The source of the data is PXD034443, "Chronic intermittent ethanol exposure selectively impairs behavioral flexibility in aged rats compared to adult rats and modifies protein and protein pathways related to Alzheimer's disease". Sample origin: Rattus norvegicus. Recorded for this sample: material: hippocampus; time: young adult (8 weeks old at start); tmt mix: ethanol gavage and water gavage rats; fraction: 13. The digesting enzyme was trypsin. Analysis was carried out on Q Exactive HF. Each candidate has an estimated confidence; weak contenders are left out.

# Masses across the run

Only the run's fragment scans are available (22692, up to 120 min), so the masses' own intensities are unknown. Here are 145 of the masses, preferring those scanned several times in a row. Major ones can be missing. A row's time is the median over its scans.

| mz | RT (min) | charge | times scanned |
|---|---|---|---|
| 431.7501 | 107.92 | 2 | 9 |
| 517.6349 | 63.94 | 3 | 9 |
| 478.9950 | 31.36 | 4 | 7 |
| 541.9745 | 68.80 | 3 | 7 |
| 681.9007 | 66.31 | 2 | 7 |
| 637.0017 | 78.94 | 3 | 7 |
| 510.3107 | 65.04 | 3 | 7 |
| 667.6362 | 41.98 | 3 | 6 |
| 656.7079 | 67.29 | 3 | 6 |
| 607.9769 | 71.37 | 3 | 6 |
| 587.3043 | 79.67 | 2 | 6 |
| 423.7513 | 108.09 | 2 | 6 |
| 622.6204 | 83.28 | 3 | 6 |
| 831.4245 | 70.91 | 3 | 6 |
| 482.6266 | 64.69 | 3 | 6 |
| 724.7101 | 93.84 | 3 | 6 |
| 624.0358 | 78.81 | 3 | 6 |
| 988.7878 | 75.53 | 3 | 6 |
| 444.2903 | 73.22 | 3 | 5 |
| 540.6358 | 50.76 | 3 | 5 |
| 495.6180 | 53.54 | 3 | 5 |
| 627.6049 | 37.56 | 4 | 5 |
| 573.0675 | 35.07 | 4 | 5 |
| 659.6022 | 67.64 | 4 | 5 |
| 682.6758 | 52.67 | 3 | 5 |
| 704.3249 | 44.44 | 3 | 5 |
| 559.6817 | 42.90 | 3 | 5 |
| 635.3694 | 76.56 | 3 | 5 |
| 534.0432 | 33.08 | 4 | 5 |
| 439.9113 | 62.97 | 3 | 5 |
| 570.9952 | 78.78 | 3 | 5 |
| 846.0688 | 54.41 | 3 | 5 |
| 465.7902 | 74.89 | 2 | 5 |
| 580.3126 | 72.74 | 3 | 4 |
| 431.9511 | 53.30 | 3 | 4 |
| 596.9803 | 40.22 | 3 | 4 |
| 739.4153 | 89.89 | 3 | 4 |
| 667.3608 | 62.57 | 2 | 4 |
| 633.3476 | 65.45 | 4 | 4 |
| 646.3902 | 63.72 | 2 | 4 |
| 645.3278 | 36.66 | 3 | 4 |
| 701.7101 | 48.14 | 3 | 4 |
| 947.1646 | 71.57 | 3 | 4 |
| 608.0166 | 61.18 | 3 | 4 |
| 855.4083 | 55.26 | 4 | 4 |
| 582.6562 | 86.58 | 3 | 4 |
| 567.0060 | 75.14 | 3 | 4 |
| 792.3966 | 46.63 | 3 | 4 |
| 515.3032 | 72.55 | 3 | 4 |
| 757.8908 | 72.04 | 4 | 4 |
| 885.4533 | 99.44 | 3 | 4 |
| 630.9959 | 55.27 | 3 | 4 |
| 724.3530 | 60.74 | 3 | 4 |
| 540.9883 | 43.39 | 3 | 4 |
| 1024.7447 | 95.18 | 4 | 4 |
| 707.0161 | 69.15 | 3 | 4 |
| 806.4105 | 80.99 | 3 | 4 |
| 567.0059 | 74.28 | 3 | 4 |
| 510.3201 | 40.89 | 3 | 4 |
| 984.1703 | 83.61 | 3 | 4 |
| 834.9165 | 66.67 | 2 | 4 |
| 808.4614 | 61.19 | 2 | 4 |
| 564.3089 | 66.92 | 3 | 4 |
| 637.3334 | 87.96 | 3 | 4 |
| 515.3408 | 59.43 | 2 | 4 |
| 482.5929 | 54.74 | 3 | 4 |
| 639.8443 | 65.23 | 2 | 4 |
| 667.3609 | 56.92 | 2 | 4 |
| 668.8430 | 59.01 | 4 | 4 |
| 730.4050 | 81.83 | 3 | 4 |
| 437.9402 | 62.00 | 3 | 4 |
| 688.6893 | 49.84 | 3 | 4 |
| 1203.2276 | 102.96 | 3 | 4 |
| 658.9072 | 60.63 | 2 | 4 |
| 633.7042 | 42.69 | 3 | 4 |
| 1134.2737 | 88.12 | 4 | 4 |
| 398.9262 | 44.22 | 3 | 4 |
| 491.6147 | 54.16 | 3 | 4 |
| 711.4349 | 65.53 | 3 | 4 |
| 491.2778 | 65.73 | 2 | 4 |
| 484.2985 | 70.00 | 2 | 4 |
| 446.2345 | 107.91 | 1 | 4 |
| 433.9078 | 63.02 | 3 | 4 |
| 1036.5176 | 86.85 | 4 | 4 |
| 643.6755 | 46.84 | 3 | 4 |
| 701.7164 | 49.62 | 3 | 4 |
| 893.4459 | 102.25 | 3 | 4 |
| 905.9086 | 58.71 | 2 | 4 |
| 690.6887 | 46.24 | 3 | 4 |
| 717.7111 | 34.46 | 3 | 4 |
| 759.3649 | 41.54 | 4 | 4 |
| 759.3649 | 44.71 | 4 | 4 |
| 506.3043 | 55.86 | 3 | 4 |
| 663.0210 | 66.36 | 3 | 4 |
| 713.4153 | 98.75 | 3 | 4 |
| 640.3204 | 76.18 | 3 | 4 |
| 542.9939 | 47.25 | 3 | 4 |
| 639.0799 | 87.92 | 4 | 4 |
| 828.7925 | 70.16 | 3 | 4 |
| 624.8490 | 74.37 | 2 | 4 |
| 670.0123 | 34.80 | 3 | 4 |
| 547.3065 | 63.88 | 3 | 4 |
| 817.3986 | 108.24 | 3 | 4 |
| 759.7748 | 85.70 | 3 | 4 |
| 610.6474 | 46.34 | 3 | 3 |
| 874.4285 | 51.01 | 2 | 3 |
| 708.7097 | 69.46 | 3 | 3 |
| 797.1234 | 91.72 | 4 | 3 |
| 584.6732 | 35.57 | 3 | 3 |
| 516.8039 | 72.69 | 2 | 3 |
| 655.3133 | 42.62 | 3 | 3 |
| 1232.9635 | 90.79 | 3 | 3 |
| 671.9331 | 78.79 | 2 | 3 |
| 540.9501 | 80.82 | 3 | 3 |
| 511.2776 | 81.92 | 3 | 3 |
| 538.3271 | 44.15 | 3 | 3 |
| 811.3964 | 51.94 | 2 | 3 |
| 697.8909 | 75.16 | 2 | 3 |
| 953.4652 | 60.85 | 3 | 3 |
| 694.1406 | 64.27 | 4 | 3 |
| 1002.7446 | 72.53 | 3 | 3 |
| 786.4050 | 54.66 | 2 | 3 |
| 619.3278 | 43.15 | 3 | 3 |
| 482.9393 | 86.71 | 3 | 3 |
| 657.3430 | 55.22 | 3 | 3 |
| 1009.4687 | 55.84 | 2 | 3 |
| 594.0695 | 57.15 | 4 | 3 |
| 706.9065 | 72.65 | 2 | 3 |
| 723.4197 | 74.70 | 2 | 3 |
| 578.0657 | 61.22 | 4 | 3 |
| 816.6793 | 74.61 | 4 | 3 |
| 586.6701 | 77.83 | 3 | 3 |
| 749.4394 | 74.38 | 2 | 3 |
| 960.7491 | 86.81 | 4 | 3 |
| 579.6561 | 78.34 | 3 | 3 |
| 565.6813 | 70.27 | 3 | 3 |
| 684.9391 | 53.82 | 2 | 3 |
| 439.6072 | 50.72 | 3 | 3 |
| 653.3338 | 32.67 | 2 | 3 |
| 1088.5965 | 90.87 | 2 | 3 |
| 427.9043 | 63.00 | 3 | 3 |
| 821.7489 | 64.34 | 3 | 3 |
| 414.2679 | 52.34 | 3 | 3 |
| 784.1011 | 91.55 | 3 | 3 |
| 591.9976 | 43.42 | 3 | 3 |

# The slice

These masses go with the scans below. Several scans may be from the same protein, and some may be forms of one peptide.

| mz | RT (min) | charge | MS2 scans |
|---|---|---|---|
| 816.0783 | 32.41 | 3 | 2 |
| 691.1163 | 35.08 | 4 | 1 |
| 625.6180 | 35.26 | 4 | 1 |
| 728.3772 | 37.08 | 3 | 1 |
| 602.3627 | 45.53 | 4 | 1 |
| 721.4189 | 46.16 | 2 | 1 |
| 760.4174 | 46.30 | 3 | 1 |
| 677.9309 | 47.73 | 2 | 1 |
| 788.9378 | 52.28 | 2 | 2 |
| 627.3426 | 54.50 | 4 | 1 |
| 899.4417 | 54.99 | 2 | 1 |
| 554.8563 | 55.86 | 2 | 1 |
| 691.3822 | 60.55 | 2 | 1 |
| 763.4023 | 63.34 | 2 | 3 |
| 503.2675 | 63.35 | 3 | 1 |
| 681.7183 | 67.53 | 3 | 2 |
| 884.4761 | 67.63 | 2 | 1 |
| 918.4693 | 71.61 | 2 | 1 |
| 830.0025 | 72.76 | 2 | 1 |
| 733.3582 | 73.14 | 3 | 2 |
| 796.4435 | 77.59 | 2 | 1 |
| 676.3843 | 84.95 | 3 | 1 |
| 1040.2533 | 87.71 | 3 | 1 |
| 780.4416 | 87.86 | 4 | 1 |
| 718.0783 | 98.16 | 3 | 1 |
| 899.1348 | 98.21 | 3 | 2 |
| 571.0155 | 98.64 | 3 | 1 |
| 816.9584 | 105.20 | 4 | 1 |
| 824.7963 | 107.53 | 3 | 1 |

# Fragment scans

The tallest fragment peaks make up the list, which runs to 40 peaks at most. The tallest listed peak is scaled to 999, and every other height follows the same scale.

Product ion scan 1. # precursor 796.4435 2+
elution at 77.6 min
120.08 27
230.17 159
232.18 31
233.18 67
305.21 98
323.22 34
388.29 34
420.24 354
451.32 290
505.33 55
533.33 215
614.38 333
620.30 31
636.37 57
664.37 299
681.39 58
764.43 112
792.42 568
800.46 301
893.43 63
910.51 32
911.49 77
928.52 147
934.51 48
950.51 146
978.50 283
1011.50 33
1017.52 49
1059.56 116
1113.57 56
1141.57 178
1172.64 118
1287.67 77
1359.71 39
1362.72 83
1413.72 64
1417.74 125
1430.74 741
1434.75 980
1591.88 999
Peak labels:
451.32  y1 +K(tmtpro)
614.38  y2 +Y
800.46  y3 +W
928.52  y4 +Q
1059.56  y5 +M
1172.64  y6 +L
420.24  b1 +(tmtpro)-D
533.33  b2 +L
664.37  b3 +M
792.42  b4 +Q
978.50  b5 +W
1141.57  b6 +Y
910.51  y4-H2O
911.49  y4-NH3
505.33  a2
636.37  a3
764.43  a4
950.51  a5
1113.57  a6
1591.88  p
305.21  whole tag
Hits:
1) (tmtpro)-DLMQWYK(tmtpro) - 99%

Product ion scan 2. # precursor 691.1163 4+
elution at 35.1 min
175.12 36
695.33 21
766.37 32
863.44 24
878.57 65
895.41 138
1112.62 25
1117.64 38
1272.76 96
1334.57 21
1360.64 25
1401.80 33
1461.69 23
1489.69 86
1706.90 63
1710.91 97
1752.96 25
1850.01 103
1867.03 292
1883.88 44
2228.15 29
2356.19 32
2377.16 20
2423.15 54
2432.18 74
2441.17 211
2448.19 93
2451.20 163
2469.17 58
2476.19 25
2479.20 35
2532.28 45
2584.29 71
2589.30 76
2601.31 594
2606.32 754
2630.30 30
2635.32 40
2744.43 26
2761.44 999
Peak labels:
175.12  y1 +R
878.57  y5
1272.76  y9
1401.80  y10 +E
1867.03  y14
2356.19  y18
695.33  b3 +(tmtpro)-TEC(cam)
766.37  b4 +A
895.41  b5 +E
1360.64  b9
1489.69  b10 +E
1883.88  b14
1752.96  y13-NH3
1850.01  y14-NH3
1461.69  a10
2761.44  p
Hits:
1) (tmtpro)-TEC(cam)AEPPRDEPPAEGTLK(tmtpro)R - 90%

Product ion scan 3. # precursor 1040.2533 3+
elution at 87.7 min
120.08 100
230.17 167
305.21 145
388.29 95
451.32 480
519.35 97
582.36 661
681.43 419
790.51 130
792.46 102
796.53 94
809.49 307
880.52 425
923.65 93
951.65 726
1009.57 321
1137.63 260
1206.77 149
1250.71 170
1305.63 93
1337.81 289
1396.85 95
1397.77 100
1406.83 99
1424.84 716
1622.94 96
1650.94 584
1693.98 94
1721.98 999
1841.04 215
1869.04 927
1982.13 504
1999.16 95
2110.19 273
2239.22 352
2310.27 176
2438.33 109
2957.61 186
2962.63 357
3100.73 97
Peak labels:
451.32  y1 +K(tmtpro)
582.36  y2 +M
681.43  y3 +V
809.49  y4 +Q
880.52  y5 +A
1009.57  y6 +E
1137.63  y7 +Q
1250.71  y8 +L
1397.77  y9 +F
519.35  b2 +(tmtpro)-TL
951.65  b3 +K(tmtpro)
1206.77  b6 +PGT
1337.81  b7 +M
1424.84  b8 +S
1650.94  b10 +PE
1721.98  b11 +A
1869.04  b12 +F
1982.13  b13 +L
2110.19  b14 +Q
2239.22  b15 +E
2310.27  b16 +A
2438.33  b17 +Q
792.46  y4-NH3
1406.83  b8-H2O
923.65  a3
1396.85  a8
1622.94  a10
1693.98  a11
1841.04  a12
120.08  imm(F)
305.21  whole tag
Hits:
1) (tmtpro)-TLK(tmtpro)PGTMSPEAFLQEAQVMK(tmtpro) - 99%

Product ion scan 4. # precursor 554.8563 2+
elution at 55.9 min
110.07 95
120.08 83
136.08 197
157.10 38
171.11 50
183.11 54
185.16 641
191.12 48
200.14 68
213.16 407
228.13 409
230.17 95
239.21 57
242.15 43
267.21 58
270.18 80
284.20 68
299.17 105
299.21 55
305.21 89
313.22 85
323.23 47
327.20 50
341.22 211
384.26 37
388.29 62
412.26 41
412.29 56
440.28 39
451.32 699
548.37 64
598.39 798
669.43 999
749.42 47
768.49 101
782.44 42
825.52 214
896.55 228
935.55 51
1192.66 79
Peak labels:
451.32  y1 +K(tmtpro)
598.39  y2 +F
669.43  y3 +A
768.49  y4 +V
825.52  y5 +G
896.55  y6 +A
213.16  b2 +LV
284.20  b3 +A
341.22  b4 +G
440.28  b5 +V
185.16  a2
313.22  a4
412.29  a5
157.10  internal GV
171.11  internal VA
228.13  internal VAG
299.17  internal AGVA
327.20  internal VAGV
120.08  imm(F)
305.21  whole tag
Hits:
1) LVAGVAFK(tmtpro) - 99%

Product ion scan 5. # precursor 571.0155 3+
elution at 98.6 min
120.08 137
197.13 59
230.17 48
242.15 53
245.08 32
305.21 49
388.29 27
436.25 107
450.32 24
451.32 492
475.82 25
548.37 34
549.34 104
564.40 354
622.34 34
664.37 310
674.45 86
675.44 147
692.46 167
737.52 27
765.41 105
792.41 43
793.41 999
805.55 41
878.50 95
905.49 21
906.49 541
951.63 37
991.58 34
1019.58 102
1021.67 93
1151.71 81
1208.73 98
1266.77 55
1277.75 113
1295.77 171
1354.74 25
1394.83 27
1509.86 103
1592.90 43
Peak labels:
451.32  y1 +K(tmtpro)
564.40  y2 +L
692.46  y3 +Q
805.55  y4 +L
436.25  b1 +(tmtpro)-M
549.34  b2 +L
664.37  b3 +D
793.41  b4 +E
906.49  b5 +L
1019.58  b6 +L
674.45  y3-H2O
675.44  y3-NH3
765.41  a4
878.50  a5
991.58  a6
242.15  internal LQ
245.08  internal DE
305.21  whole tag
Hits:
1) (tmtpro)-MLDELLQLK(tmtpro) - 99%

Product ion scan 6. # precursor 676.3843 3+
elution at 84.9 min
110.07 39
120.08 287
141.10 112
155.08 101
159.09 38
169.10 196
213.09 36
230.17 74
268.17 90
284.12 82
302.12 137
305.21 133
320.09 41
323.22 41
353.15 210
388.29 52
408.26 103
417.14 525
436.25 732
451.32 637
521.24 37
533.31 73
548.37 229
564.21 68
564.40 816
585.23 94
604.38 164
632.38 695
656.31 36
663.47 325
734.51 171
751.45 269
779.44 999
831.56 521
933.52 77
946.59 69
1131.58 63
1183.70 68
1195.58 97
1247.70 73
Peak labels:
451.32  y1 +K(tmtpro)
564.40  y2 +L
663.47  y3 +V
734.51  y4 +A
831.56  y5 +P
946.59  y6 +D
1247.70  y9 +PGM(ox)
436.25  b1 +(tmtpro)-M
533.31  b2 +P
632.38  b3 +V
779.44  b4 +F
933.52  b6 +PG
1195.58  b8 +M(ox)D
1183.70  y9-CH4SO
1131.58  b8-CH4SO
408.26  a1
604.38  a3
751.45  a4
141.10  internal PA-CO
155.08  internal PG
169.10  internal PA
213.09  internal DP
268.17  internal PAV
284.12  internal DPA
302.12  internal PGM(ox)
320.09  internal GM(ox)D
417.14  internal PGM(ox)D
585.23  internal PGM(ox)DPA
120.08  imm(F)
305.21  whole tag
Hits:
1) (tmtpro)-MPVFPGM(ox)DPAVLK(tmtpro) isolated at M+1 - 95%

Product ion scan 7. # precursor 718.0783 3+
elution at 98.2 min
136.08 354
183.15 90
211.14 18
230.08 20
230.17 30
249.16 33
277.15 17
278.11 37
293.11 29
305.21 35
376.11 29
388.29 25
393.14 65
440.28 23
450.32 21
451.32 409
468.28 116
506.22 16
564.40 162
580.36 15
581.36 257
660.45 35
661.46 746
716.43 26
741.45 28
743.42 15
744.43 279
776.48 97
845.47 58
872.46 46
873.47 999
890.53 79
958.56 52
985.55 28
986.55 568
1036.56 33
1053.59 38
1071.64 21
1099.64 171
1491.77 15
Peak labels:
451.32  y1 +K(tmtpro)
564.40  y2 +I
661.46  y3 +P
776.48  y4 +D
890.53  y5 +N
1053.59  y6 +Y
468.28  b1 +(tmtpro)-Y
581.36  b2 +L
744.43  b3 +Y
873.47  b4 +E
986.55  b5 +L
1099.64  b6 +L
1491.77  b9 +YND
1036.56  y6-NH3
440.28  a1
716.43  a3
845.47  a4
958.56  a5
1071.64  a6
183.15  internal PI-CO
211.14  internal PI
230.08  internal ND
249.16  internal LY-CO
277.15  internal LY
278.11  internal YN
293.11  internal YE
393.14  internal YND
506.22  internal LYND
136.08  imm(Y)
305.21  whole tag
Hits:
1) (tmtpro)-YLYELLYNDPIK(tmtpro) - 99%

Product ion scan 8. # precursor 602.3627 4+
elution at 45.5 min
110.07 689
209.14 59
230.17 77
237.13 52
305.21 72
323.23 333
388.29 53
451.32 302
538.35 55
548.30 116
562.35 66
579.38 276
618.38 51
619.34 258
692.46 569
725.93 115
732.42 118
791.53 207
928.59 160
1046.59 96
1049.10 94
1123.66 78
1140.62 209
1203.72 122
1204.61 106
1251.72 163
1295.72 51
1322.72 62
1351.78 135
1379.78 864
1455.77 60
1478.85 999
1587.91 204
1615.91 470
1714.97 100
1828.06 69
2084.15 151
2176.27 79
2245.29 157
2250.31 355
Peak labels: no assignments
Hits: no confident match

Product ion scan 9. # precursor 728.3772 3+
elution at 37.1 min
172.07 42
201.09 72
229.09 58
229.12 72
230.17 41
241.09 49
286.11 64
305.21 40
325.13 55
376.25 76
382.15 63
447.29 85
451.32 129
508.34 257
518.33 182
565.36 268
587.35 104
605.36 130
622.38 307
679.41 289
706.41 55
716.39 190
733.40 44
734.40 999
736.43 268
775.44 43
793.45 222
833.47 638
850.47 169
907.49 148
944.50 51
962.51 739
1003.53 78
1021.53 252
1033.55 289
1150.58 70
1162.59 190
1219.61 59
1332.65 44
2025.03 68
Peak labels:
451.32  y1 +K(tmtpro)
508.34  y2 +G
565.36  y3 +G
622.38  y4 +G
679.41  y5 +G
736.43  y6 +G
793.45  y7 +G
850.47  y8 +G
907.49  y9 +G
1021.53  y11 +GG
1150.58  y12 +E
376.25  b1 +(tmtpro)-A
447.29  b2 +A
518.33  b3 +A
605.36  b4 +S
734.40  b5 +E
833.47  b6 +V
962.51  b7 +E
1033.55  b8 +A
1162.59  b9 +E
1219.61  b10 +G
1332.65  y14-H2O
587.35  b4-H2O
716.39  b5-H2O
944.50  b7-H2O
706.41  a5
172.07  internal GGG
201.09  internal EA
229.09  internal GGGG
229.12  internal EV
305.21  whole tag
Hits:
1) (tmtpro)-AAASEVEAEGGGGGGGGGGK(tmtpro) - 99%

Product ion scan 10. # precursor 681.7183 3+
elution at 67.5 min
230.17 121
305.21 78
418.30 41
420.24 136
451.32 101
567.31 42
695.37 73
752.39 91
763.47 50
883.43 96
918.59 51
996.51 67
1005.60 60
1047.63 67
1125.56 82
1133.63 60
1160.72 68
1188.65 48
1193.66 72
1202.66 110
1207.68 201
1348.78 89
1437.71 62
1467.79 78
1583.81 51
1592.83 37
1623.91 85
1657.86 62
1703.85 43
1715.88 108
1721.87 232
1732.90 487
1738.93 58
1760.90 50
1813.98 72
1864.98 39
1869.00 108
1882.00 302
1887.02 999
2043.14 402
Peak labels: no assignments
Hits: unassigned

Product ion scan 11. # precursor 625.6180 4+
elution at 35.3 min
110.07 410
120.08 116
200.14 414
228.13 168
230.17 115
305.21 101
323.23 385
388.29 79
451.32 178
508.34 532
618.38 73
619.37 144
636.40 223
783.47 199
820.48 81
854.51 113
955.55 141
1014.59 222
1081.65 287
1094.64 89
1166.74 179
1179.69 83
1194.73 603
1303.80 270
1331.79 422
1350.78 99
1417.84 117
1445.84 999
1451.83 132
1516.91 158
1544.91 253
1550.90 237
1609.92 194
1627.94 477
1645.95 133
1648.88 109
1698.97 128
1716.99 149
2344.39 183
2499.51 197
Peak labels:
451.32  y1 +K(tmtpro)
508.34  y2 +G
636.40  y3 +Q
783.47  y4 +F
854.51  y5 +A
955.55  y6 +T
1081.65  b4
1194.73  b5 +L
1331.79  b6 +H
1445.84  b7 +N
1544.91  b8 +V
1645.95  b9 +T
1716.99  b10 +A
619.37  y3-NH3
1627.94  b9-H2O
1698.97  b10-H2O
1166.74  a5
1303.80  a6
1417.84  a7
1516.91  a8
110.07  imm(H)
120.08  imm(F)
305.21  whole tag
Hits:
1) (tmtpro)-K(tmtpro)SEQLHNVTAFQGK(tmtpro) - 99%

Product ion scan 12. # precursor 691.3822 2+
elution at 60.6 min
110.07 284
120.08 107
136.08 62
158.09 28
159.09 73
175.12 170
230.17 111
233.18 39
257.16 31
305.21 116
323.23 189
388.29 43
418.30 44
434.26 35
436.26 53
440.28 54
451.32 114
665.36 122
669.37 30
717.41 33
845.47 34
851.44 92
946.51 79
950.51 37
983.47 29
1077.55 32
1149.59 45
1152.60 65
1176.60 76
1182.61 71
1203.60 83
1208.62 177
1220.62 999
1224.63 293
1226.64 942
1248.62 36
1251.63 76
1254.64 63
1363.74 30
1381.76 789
Peak labels:
175.12  y1 +R
717.41  y6
845.47  y7 +Q
946.51  y8 +T
436.26  b1 +(tmtpro)-M
665.36  b3 +TQ
851.44  b4 +W
950.51  b5 +V
158.09  y1-NH3
257.16  y2-NH3
1381.76  p
159.09  imm(W)
305.21  whole tag
Hits:
1) (tmtpro)-MTQWVGTVR - 90%

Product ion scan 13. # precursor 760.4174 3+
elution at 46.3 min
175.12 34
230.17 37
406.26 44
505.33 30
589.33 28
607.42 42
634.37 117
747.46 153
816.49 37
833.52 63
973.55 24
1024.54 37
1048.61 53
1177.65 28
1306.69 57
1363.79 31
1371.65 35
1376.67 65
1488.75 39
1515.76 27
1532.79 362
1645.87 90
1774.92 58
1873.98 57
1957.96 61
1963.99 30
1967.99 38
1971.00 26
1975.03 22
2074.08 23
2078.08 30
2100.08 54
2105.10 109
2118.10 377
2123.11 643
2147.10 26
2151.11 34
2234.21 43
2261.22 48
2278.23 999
Peak labels:
175.12  y1 +R
607.42  y2 +K(tmtpro)
833.52  y4 +PE
1048.61  y6 +NT
1177.65  y7 +E
589.33  y7²⁺
1306.69  y8 +E
1532.79  y10 +PE
1645.87  y11 +L
1774.92  y12 +E
1873.98  y13 +V
406.26  b1 +(tmtpro)-T
505.33  b2 +V
634.37  b3 +E
747.46  b4 +L
973.55  b6 +PE
816.49  y4-NH3
1515.76  y10-NH3
Hits:
1) (tmtpro)-TVELPEEENTPEK(tmtpro)R - 99%

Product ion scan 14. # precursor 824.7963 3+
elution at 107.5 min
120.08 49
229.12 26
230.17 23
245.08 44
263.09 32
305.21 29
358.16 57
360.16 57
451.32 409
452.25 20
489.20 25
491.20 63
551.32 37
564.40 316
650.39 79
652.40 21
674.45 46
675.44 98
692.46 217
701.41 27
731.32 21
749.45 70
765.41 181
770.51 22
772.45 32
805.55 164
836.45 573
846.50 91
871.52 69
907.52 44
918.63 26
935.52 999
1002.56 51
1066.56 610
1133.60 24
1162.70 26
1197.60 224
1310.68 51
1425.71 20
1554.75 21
Relative to scan 5, the neutral mass is about 761.34 Da heavier. Recurring here: scan 5's y1, y2, y3 and y4. Moved by the same mass: scan 5's b1 to 1197.60 (b8 here), b2 to 1310.68 (b9 here), b3 to 1425.71 (b10 here), b4 to 1554.75 (b11 here).
Peak labels:
451.32  y1 +K(tmtpro)
564.40  y2 +L
692.46  y3 +Q
805.55  y4 +L
918.63  y5 +L
1162.70  y7 +DE
452.25  b1 +(tmtpro)-M(ox)
551.32  b2 +V
650.39  b3 +V
765.41  b4 +D
836.45  b5 +A
935.52  b6 +V
1066.56  b7 +M
1197.60  b8 +M
1310.68  b9 +L
1425.71  b10 +D
1554.75  b11 +E
674.45  y3-H2O
675.44  y3-NH3
1002.56  y15-NH3²⁺
701.41  b4-CH4SO
772.45  b5-CH4SO
871.52  b6-CH4SO
1133.60  b8-CH4SO
907.52  a6
229.12  internal LD
245.08  internal DE
263.09  internal MM
358.16  internal LDE
360.16  internal MLD
489.20  internal MLDE
491.20  internal MMLD
305.21  whole tag
Hits:
1) (tmtpro)-M(ox)VVDAVMMLDELLQLK(tmtpro) - 99%

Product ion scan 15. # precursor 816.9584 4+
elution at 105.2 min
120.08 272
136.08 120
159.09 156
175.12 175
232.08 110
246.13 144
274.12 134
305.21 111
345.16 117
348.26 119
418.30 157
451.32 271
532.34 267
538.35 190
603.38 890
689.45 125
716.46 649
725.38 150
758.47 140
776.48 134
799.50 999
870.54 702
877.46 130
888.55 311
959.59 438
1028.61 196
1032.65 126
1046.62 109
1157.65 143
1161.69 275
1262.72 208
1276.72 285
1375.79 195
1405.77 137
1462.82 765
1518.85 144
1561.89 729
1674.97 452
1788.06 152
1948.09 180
Peak labels:
175.12  y1 +R
1032.65  y6
1161.69  y7 +E
1276.72  y8 +D
1375.79  y9 +V
1462.82  y10 +S
1561.89  y11 +V
1674.97  y12 +I
1788.06  y13 +L
1948.09  y14 +C(cam)
418.30  b1 +(tmtpro)-I
532.34  b2 +N
603.38  b3 +A
716.46  b4 +L
888.55  b6 +TA
959.59  b7 +A
1046.62  b8 +S
799.50  b5-H2O
870.54  b6-H2O
1028.61  b8-H2O
1157.65  b9-H2O
232.08  internal AC(cam)
246.13  internal C(cam)L-CO
274.12  internal C(cam)L
345.16  internal AC(cam)L
776.48  internal ETIK(tmtpro)
305.21  whole tag
Hits:
1) (tmtpro)-INALTAASEAAC(cam)LIVSVDETIK(tmtpro)NPR - 99%

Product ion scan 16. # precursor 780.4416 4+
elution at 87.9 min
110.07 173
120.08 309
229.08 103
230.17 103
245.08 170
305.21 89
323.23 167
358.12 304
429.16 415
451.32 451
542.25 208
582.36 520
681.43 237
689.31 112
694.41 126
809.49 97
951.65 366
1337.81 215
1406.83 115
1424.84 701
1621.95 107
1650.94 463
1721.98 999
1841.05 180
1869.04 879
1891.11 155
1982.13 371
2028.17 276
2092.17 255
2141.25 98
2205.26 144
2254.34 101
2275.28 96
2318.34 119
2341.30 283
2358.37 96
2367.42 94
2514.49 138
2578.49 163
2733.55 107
Same neutral mass as scan 3, in a different charge state and at about the same time. Recurring here: that scan's b10, b11, b12, b13, y1, y2, y3 and y4.
Peak labels:
451.32  y1 +K(tmtpro)
582.36  y2 +M
681.43  y3 +V
809.49  y4 +Q
951.65  b3 +(tmtpro)-TLK(tmtpro)
1337.81  b7
1424.84  b8 +S
1650.94  b10 +PE
1721.98  b11 +A
1869.04  b12 +F
1982.13  b13 +L
1406.83  b8-H2O
2092.17  b14-H2O
1841.05  a12
120.08  imm(F)
305.21  whole tag
Hits:
1) (tmtpro)-TLK(tmtpro)PGTMSPEAFLQEAQVMK(tmtpro) - 99%

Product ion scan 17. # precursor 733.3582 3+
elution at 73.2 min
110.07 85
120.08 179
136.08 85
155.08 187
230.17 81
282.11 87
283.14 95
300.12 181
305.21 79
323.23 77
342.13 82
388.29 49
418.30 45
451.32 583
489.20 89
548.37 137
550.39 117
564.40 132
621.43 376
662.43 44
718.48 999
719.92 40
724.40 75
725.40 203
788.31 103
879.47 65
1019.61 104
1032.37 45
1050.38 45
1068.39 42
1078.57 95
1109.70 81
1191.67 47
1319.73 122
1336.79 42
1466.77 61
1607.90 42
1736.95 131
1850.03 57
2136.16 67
Peak labels:
451.32  y1 +K(tmtpro)
564.40  y2 +I
621.43  y3 +G
718.48  y4 +P
1068.39  b10
1050.38  b10-H2O
155.08  internal PG
282.11  internal PSD-H2O
300.12  internal PSD
342.13  internal PDE
489.20  internal PDEF
120.08  imm(F)
305.21  whole tag
Hits:
1) SC(cam)GSSTPDEFPSDIPGIK(tmtpro) - 90%

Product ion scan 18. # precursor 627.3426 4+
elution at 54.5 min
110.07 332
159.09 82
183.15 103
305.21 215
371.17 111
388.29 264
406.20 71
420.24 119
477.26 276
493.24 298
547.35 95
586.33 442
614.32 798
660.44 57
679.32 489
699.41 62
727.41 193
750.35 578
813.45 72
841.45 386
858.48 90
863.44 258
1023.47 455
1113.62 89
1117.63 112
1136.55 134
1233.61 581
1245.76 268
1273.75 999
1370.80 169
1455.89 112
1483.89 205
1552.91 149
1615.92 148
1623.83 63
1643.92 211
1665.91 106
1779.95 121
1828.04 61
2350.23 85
Peak labels:
406.20  y4
493.24  y5 +S
679.32  y6 +W
750.35  y7 +A
863.44  y8 +I
1023.47  y9 +C(cam)
1136.55  y10 +I
1233.61  y11 +P
1665.91  y12 +K(tmtpro)
1779.95  y13 +N
420.24  b1 +(tmtpro)-D
477.26  b2 +G
614.32  b3 +H
727.41  b4 +L
841.45  b5 +N
1273.75  b6 +K(tmtpro)
1370.80  b7 +P
1483.89  b8 +I
1643.92  b9 +C(cam)
1828.04  b11 +IA
813.45  b9-H2O²⁺
586.33  a3
699.41  a4
1245.76  a6
1455.89  a8
1615.92  a9
371.17  internal PIC(cam)
547.35  internal NK(tmtpro)
660.44  internal LNK(tmtpro)
110.07  imm(H)
159.09  imm(W)
305.21  whole tag
Hits:
1) (tmtpro)-DGHLNK(tmtpro)PIC(cam)IAWSSSGR - 99%

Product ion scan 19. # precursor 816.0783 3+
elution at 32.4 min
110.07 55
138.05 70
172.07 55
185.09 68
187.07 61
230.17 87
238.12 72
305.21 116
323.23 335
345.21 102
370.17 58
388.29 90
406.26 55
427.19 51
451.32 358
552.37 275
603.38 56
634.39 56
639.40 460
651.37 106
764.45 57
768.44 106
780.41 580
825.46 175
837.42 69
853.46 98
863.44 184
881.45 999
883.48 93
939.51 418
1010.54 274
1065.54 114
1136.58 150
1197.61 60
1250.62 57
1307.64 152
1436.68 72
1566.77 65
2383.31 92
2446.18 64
Peak labels:
451.32  y1 +K(tmtpro)
552.37  y2 +T
639.40  y3 +S
768.44  y4 +E
825.46  y5 +G
939.51  y7 +GG
1010.54  y8 +A
406.26  b1 +(tmtpro)-T
651.37  b4 +SGT
780.41  b5 +E
881.45  b6 +T
1065.54  b8 +PS
1136.58  b9 +A
1250.62  b10 +N
1307.64  b11 +G
1436.68  b12 +E
863.44  b6-H2O
853.46  a6
172.07  internal NG
185.09  internal PS
187.07  internal GE
370.17  internal PSAN
427.19  internal PSANG
305.21  whole tag
Hits:
1) (tmtpro)-TSGTETPSANGEAGGGESTK(tmtpro) - 99%

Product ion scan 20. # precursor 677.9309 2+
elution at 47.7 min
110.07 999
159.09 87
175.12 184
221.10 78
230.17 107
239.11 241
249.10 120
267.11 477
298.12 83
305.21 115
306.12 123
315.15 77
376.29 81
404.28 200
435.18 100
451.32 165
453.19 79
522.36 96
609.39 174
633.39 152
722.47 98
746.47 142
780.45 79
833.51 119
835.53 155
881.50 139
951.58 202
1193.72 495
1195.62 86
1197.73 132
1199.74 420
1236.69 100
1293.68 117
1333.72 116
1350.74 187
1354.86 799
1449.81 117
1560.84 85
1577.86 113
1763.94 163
Peak labels:
451.32  y1 +K(tmtpro)
522.36  y2 +A
609.39  y3 +S
722.47  y4 +L
951.58  y6 +TQ
404.28  b1 +(tmtpro)-V
633.39  b3 +TQ
746.47  b4 +L
833.51  b5 +S
376.29  a1
1354.86  p
305.21  whole tag
Hits:
1) (tmtpro)-VTQLSAK(tmtpro) - 99%

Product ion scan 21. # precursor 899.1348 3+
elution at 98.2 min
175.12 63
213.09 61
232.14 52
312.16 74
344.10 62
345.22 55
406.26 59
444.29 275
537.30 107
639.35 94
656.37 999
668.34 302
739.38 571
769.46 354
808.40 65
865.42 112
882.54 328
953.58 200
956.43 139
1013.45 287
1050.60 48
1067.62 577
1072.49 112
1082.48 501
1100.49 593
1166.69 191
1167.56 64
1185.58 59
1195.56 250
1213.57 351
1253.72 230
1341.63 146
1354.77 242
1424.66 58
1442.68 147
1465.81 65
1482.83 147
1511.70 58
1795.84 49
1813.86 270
Peak labels:
175.12  y1 +R
232.14  y2 +G
345.22  y3 +L
444.29  y4 +V
656.37  y6 +PD
769.46  y7 +I
882.54  y8 +L
953.58  y9 +A
1067.62  y10 +N
1166.69  y11 +V
1253.72  y12 +S
1354.77  y13 +T
1482.83  y14 +Q
406.26  b1 +(tmtpro)-T
537.30  b2 +M
668.34  b3 +M
739.38  b4 +A
956.43  b6 +C(cam)G
1013.45  b7 +G
1100.49  b8 +S
1213.57  b9 +I
1341.63  b10 +Q
1442.68  b11 +T
1813.86  b15
639.35  y6-NH3
1050.60  y10-NH3
1465.81  y14-NH3
1082.48  b8-H2O
1195.56  b9-H2O
1424.66  b11-H2O
1511.70  b12-H2O
1795.84  b15-H2O
1072.49  a8
1185.58  a9
213.09  internal PD
312.16  internal PDV
Hits:
1) (tmtpro)-TMMAC(cam)GGSIQTSVNALIPDVLGR - 99%

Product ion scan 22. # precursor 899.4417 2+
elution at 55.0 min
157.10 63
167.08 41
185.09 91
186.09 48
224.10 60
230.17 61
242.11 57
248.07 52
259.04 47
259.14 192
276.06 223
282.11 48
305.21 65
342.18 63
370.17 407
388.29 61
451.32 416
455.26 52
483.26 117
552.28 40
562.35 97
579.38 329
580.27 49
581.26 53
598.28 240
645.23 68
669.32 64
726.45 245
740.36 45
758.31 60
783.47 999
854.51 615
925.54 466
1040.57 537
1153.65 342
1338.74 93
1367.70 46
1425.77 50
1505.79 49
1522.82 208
Peak labels:
451.32  y1 +K(tmtpro)
579.38  y2 +Q
726.45  y3 +F
783.47  y4 +G
854.51  y5 +A
925.54  y6 +A
1040.57  y7 +D
1153.65  y8 +L
1338.74  y10 +GQ
1425.77  y11 +S
1522.82  y12 +P
276.06  b2 +DC(cam)
645.23  b6
758.31  b7 +L
562.35  y2-NH3
1505.79  y12-NH3
248.07  a2
157.10  internal PS-CO
167.08  internal PS-H2O
185.09  internal PS
186.09  internal GQ
224.10  internal PSG-H2O
242.11  internal PSG
370.17  internal PSGQ
483.26  internal PSGQL
598.28  internal PSGQLD
305.21  whole tag
Hits:
1) DC(cam)PSGQLDAAGFQK(tmtpro) - 99%

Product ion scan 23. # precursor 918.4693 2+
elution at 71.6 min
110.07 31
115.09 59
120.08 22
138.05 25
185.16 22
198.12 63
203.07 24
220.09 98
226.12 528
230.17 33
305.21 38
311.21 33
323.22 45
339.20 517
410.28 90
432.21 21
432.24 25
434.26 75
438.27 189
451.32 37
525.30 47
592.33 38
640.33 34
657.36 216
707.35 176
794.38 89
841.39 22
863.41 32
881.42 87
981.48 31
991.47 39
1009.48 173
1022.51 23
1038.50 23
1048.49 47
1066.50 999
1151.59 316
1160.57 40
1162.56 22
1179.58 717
Peak labels:
220.09  y2 +SN
432.24  y4 +LV
657.36  y6 +PQ
434.26  b1 +(tmtpro)-E
592.33  b3 +GT
707.35  b4 +D
794.38  b5 +S
881.42  b6 +S
1009.48  b7 +Q
1066.50  b8 +G
1179.58  b9 +I
203.07  y2-NH3
640.33  y6-NH3
863.41  b6-H2O
991.47  b7-H2O
1048.49  b8-H2O
1162.56  b9-NH3
981.48  a7
1038.50  a8
1151.59  a9
198.12  internal PQ-CO
226.12  internal PQ
339.20  internal IPQ
438.27  internal PQLV
525.30  internal PQLVS
305.21  whole tag
Hits:
1) (tmtpro)-EGTDSSQGIPQLVSN - 99%

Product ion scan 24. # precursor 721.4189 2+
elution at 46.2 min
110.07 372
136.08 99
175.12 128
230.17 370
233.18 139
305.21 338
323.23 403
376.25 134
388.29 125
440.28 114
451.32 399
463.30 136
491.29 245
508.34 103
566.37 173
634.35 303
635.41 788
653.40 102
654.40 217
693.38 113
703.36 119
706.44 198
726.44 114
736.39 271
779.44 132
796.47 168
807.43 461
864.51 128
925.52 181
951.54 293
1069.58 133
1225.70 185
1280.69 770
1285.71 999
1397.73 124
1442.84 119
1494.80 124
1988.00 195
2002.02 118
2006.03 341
Peak labels:
451.32  y1 +K(tmtpro)
635.41  y3 +PS
706.44  y4 +A
864.51  y6 +GT
951.54  y7 +S
491.29  b1 +(tmtpro)-W
736.39  b4 +SGT
807.43  b5 +A
463.30  a1
779.44  a5
305.21  whole tag
Hits:
1) (tmtpro)-WSGTAPSK(tmtpro) - 99%

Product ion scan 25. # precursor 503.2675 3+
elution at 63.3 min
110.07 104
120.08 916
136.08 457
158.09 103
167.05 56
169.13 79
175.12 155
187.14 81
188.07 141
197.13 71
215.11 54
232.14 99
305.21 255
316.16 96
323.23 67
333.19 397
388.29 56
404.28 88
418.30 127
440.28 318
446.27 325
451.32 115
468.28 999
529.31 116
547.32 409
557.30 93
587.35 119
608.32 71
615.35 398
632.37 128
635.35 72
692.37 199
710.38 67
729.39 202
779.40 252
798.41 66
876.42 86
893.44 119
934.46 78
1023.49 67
Peak labels:
175.12  y1 +R
232.14  y2 +G
333.19  y3 +T
446.27  y4 +L
547.32  y5 +T
710.38  y6 +Y
779.40  y7 +S(-h2o)
893.44  y8 +N
468.28  b1 +(tmtpro)-Y
615.35  b2 +F
729.39  b3 +N
798.41  b4 +S(-h2o)
158.09  y1-NH3
215.11  y2-NH3
316.16  y3-NH3
529.31  y5-H2O
692.37  y6-H2O
876.42  y8-NH3
1023.49  y9-NH3
440.28  a1
587.35  a2
120.08  imm(F)
136.08  imm(Y)
305.21  whole tag
Hits:
1) (tmtpro)-YFNS(-h2o)YTLTGR - 85%

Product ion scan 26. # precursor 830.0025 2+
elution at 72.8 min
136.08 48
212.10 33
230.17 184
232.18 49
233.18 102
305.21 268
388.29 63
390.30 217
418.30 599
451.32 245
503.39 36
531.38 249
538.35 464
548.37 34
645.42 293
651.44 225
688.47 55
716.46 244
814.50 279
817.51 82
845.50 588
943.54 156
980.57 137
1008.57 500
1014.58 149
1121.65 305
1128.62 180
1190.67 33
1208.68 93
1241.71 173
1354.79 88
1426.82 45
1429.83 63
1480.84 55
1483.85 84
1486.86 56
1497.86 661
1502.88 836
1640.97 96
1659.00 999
Peak labels:
451.32  y1 +K(tmtpro)
538.35  y2 +S
651.44  y3 +I
814.50  y4 +Y
943.54  y5 +E
1014.58  y6 +A
1128.62  y7 +N
1241.71  y8 +L
418.30  b1 +(tmtpro)-L
531.38  b2 +L
645.42  b3 +N
716.46  b4 +A
845.50  b5 +E
1008.57  b6 +Y
1121.65  b7 +I
1208.68  b8 +S
1190.67  b8-H2O
390.30  a1
503.39  a2
688.47  a4
817.51  a5
980.57  a6
1659.00  p
136.08  imm(Y)
305.21  whole tag
Hits:
1) (tmtpro)-LLNAEYISK(tmtpro) - 99%

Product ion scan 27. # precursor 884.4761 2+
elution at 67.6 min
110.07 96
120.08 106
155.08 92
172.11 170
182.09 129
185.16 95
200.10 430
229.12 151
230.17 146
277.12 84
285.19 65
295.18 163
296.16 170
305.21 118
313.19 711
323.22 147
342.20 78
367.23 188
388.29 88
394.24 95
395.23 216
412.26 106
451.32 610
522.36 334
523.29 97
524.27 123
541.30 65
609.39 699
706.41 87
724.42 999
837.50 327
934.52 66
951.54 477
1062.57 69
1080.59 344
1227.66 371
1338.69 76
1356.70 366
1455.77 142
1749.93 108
Peak labels:
451.32  y1 +K(tmtpro)
522.36  y2 +A
609.39  y3 +S
724.42  y4 +D
837.50  y5 +I
951.54  y6 +N
1080.59  y7 +E
1227.66  y8 +F
1356.70  y9 +E
1455.77  y10 +V
200.10  b2 +QA
313.19  b3 +L
412.26  b4 +V
541.30  b5 +E
706.41  y4-H2O
934.52  y6-NH3
1062.57  y7-H2O
1338.69  y9-H2O
182.09  b2-H2O
295.18  b3-H2O
296.16  b3-NH3
394.24  b4-H2O
395.23  b4-NH3
523.29  b5-H2O
524.27  b5-NH3
172.11  a2
285.19  a3
229.12  internal VE
277.12  internal EF
342.20  internal LVE
120.08  imm(F)
305.21  whole tag
Hits:
1) QALVEFENIDSAK(tmtpro) - 99%

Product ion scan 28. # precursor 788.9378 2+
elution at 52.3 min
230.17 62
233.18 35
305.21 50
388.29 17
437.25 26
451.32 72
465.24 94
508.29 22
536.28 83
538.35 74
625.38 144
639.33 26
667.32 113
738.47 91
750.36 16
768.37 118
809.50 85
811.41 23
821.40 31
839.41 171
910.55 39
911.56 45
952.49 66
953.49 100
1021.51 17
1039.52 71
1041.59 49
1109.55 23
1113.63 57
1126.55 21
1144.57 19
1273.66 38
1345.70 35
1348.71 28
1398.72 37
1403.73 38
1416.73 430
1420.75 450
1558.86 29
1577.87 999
Peak labels:
451.32  y1 +K(tmtpro)
538.35  y2 +S
625.38  y3 +S
738.47  y4 +L
809.50  y5 +A
910.55  y6 +T
1041.59  y7 +M
465.24  b1 +(tmtpro)-C(cam)
536.28  b2 +A
667.32  b3 +M
768.37  b4 +T
839.41  b5 +A
952.49  b6 +L
1039.52  b7 +S
1126.55  b8 +S
750.36  b4-H2O
821.40  b5-H2O
1021.51  b7-H2O
437.25  a1
508.29  a2
639.33  a3
811.41  a5
305.21  whole tag
911.56  y6 isotope
Hits:
1) (tmtpro)-C(cam)AMTALSSK(tmtpro) - 99%

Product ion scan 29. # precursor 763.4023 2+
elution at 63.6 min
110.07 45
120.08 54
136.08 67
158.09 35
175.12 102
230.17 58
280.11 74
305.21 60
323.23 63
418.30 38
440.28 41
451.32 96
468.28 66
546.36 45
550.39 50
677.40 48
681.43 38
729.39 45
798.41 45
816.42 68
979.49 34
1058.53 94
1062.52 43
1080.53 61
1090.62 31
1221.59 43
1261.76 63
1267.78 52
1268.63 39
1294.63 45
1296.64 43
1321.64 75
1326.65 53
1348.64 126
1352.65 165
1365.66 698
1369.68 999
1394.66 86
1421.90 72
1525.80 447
Compared with scan 25, this peptide measures about 18.01 Da heavier. The peaks in common include that scan's b1, b3 and y1. Moved by the same mass: that scan's b4 to 816.42.
Peak labels:
175.12  y1 +R
1058.53  y9
468.28  b1 +(tmtpro)-Y
729.39  b3 +FN
816.42  b4 +S
979.49  b5 +Y
1080.53  b6 +T
158.09  y1-NH3
798.41  b4-H2O
1062.52  b6-H2O
440.28  a1
1525.80  p
120.08  imm(F)
136.08  imm(Y)
305.21  whole tag
Hits:
1) (tmtpro)-YFNSYTLTGR - 99%

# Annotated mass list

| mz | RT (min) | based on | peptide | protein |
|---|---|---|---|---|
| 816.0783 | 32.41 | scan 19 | (tmtpro)-TSGTETPSANGEAGGGESTK(tmtpro) | Dnajb12 |
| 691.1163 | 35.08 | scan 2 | (tmtpro)-TEC(cam)AEPPRDEPPAEGTLK(tmtpro)R | Ppp5c |
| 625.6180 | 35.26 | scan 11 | (tmtpro)-K(tmtpro)SEQLHNVTAFQGK(tmtpro) | Vcpip1 |
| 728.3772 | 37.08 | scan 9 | (tmtpro)-AAASEVEAEGGGGGGGGGGK(tmtpro) | Vkorc1l1 |
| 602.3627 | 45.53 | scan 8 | no label | - |
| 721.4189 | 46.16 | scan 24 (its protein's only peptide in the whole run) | (tmtpro)-WSGTAPSK(tmtpro) | Mre11 (rests on one peptide) |
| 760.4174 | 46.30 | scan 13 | (tmtpro)-TVELPEEENTPEK(tmtpro)R | Ncs1 |
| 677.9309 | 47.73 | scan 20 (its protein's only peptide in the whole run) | (tmtpro)-VTQLSAK(tmtpro) | Txnrd2 (rests on one peptide) |
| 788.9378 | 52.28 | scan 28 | (tmtpro)-C(cam)AMTALSSK(tmtpro) | Cct7 |
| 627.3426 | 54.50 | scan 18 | (tmtpro)-DGHLNK(tmtpro)PIC(cam)IAWSSSGR | Vcpip1 |
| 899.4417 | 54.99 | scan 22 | DC(cam)PSGQLDAAGFQK(tmtpro) | Ncs1 |
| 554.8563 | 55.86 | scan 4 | LVAGVAFK(tmtpro) | Cct7 |
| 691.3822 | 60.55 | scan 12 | (tmtpro)-MTQWVGTVR | KIAA1671 homolog (A0A8I6AS67) |
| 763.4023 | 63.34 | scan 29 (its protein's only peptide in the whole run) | (tmtpro)-YFNSYTLTGR | Atp5mk (rests on one peptide) |
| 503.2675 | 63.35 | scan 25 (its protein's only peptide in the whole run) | (tmtpro)-YFNS(-h2o)YTLTGR | Atp5mk (rests on one peptide) |
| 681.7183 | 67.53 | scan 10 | no label | - |
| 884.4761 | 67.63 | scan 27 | QALVEFENIDSAK(tmtpro) | Hnrnpll |
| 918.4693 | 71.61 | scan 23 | (tmtpro)-EGTDSSQGIPQLVSN | Cct7 |
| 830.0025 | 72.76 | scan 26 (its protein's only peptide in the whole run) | (tmtpro)-LLNAEYISK(tmtpro) | Ablim2 (rests on one peptide) |
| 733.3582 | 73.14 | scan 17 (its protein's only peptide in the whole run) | SC(cam)GSSTPDEFPSDIPGIK(tmtpro) | Eif2s3y (rests on one peptide) |
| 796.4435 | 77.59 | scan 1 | (tmtpro)-DLMQWYK(tmtpro) | Ppp5c |
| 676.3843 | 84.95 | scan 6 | (tmtpro)-MPVFPGM(ox)DPAVLK(tmtpro) isolated at M+1 | KIAA1671 homolog (A0A8I6AS67) |
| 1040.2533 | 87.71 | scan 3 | (tmtpro)-TLK(tmtpro)PGTMSPEAFLQEAQVMK(tmtpro) | Src |
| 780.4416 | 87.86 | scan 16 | (tmtpro)-TLK(tmtpro)PGTMSPEAFLQEAQVMK(tmtpro) | Src |
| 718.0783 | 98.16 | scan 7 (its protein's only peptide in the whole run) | (tmtpro)-YLYELLYNDPIK(tmtpro) | Gabbr1 (rests on one peptide) |
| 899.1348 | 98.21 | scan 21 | (tmtpro)-TMMAC(cam)GGSIQTSVNALIPDVLGR | Cct7 |
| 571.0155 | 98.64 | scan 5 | (tmtpro)-MLDELLQLK(tmtpro) | Cct7 |
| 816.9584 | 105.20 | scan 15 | (tmtpro)-INALTAASEAAC(cam)LIVSVDETIK(tmtpro)NPR | Cct7 |
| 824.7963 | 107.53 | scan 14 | (tmtpro)-M(ox)VVDAVMMLDELLQLK(tmtpro) | Cct7 |

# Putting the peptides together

- Scans 1 and 2: 2 peptides of Serine/threonine-protein phosphatase 5 (Ppp5c, P53042). These scans cover residues 9-27 and 193-199 of its 499 residues.
- Scans 4, 5, 14, 15, 21, 23 and 28: 7 peptides of T-complex protein 1 subunit eta (Cct7, A0A8I6AR12). These scans cover residues 11-25, 158-166, 178-193, 210-217, 322-344 and 500-524 of its 544 residues.
- Scans 6 and 12: 2 peptides of KIAA1671 homolog (Kiaa1671, A0A8I6AS67). These scans cover residues 15-23 and 301-313 of its 386 residues.
- Scans 11 and 18: 2 peptides of Deubiquitinating protein VCPIP1 (Vcpip1, Q8CF97). These scans cover residues 335-351 and 1014-1027 of its 1221 residues.
- Scans 13 and 22: 2 peptides of Neuronal calcium sensor 1 (Ncs1, P62168). These scans cover residues 37-50 and 135-148 of its 190 residues.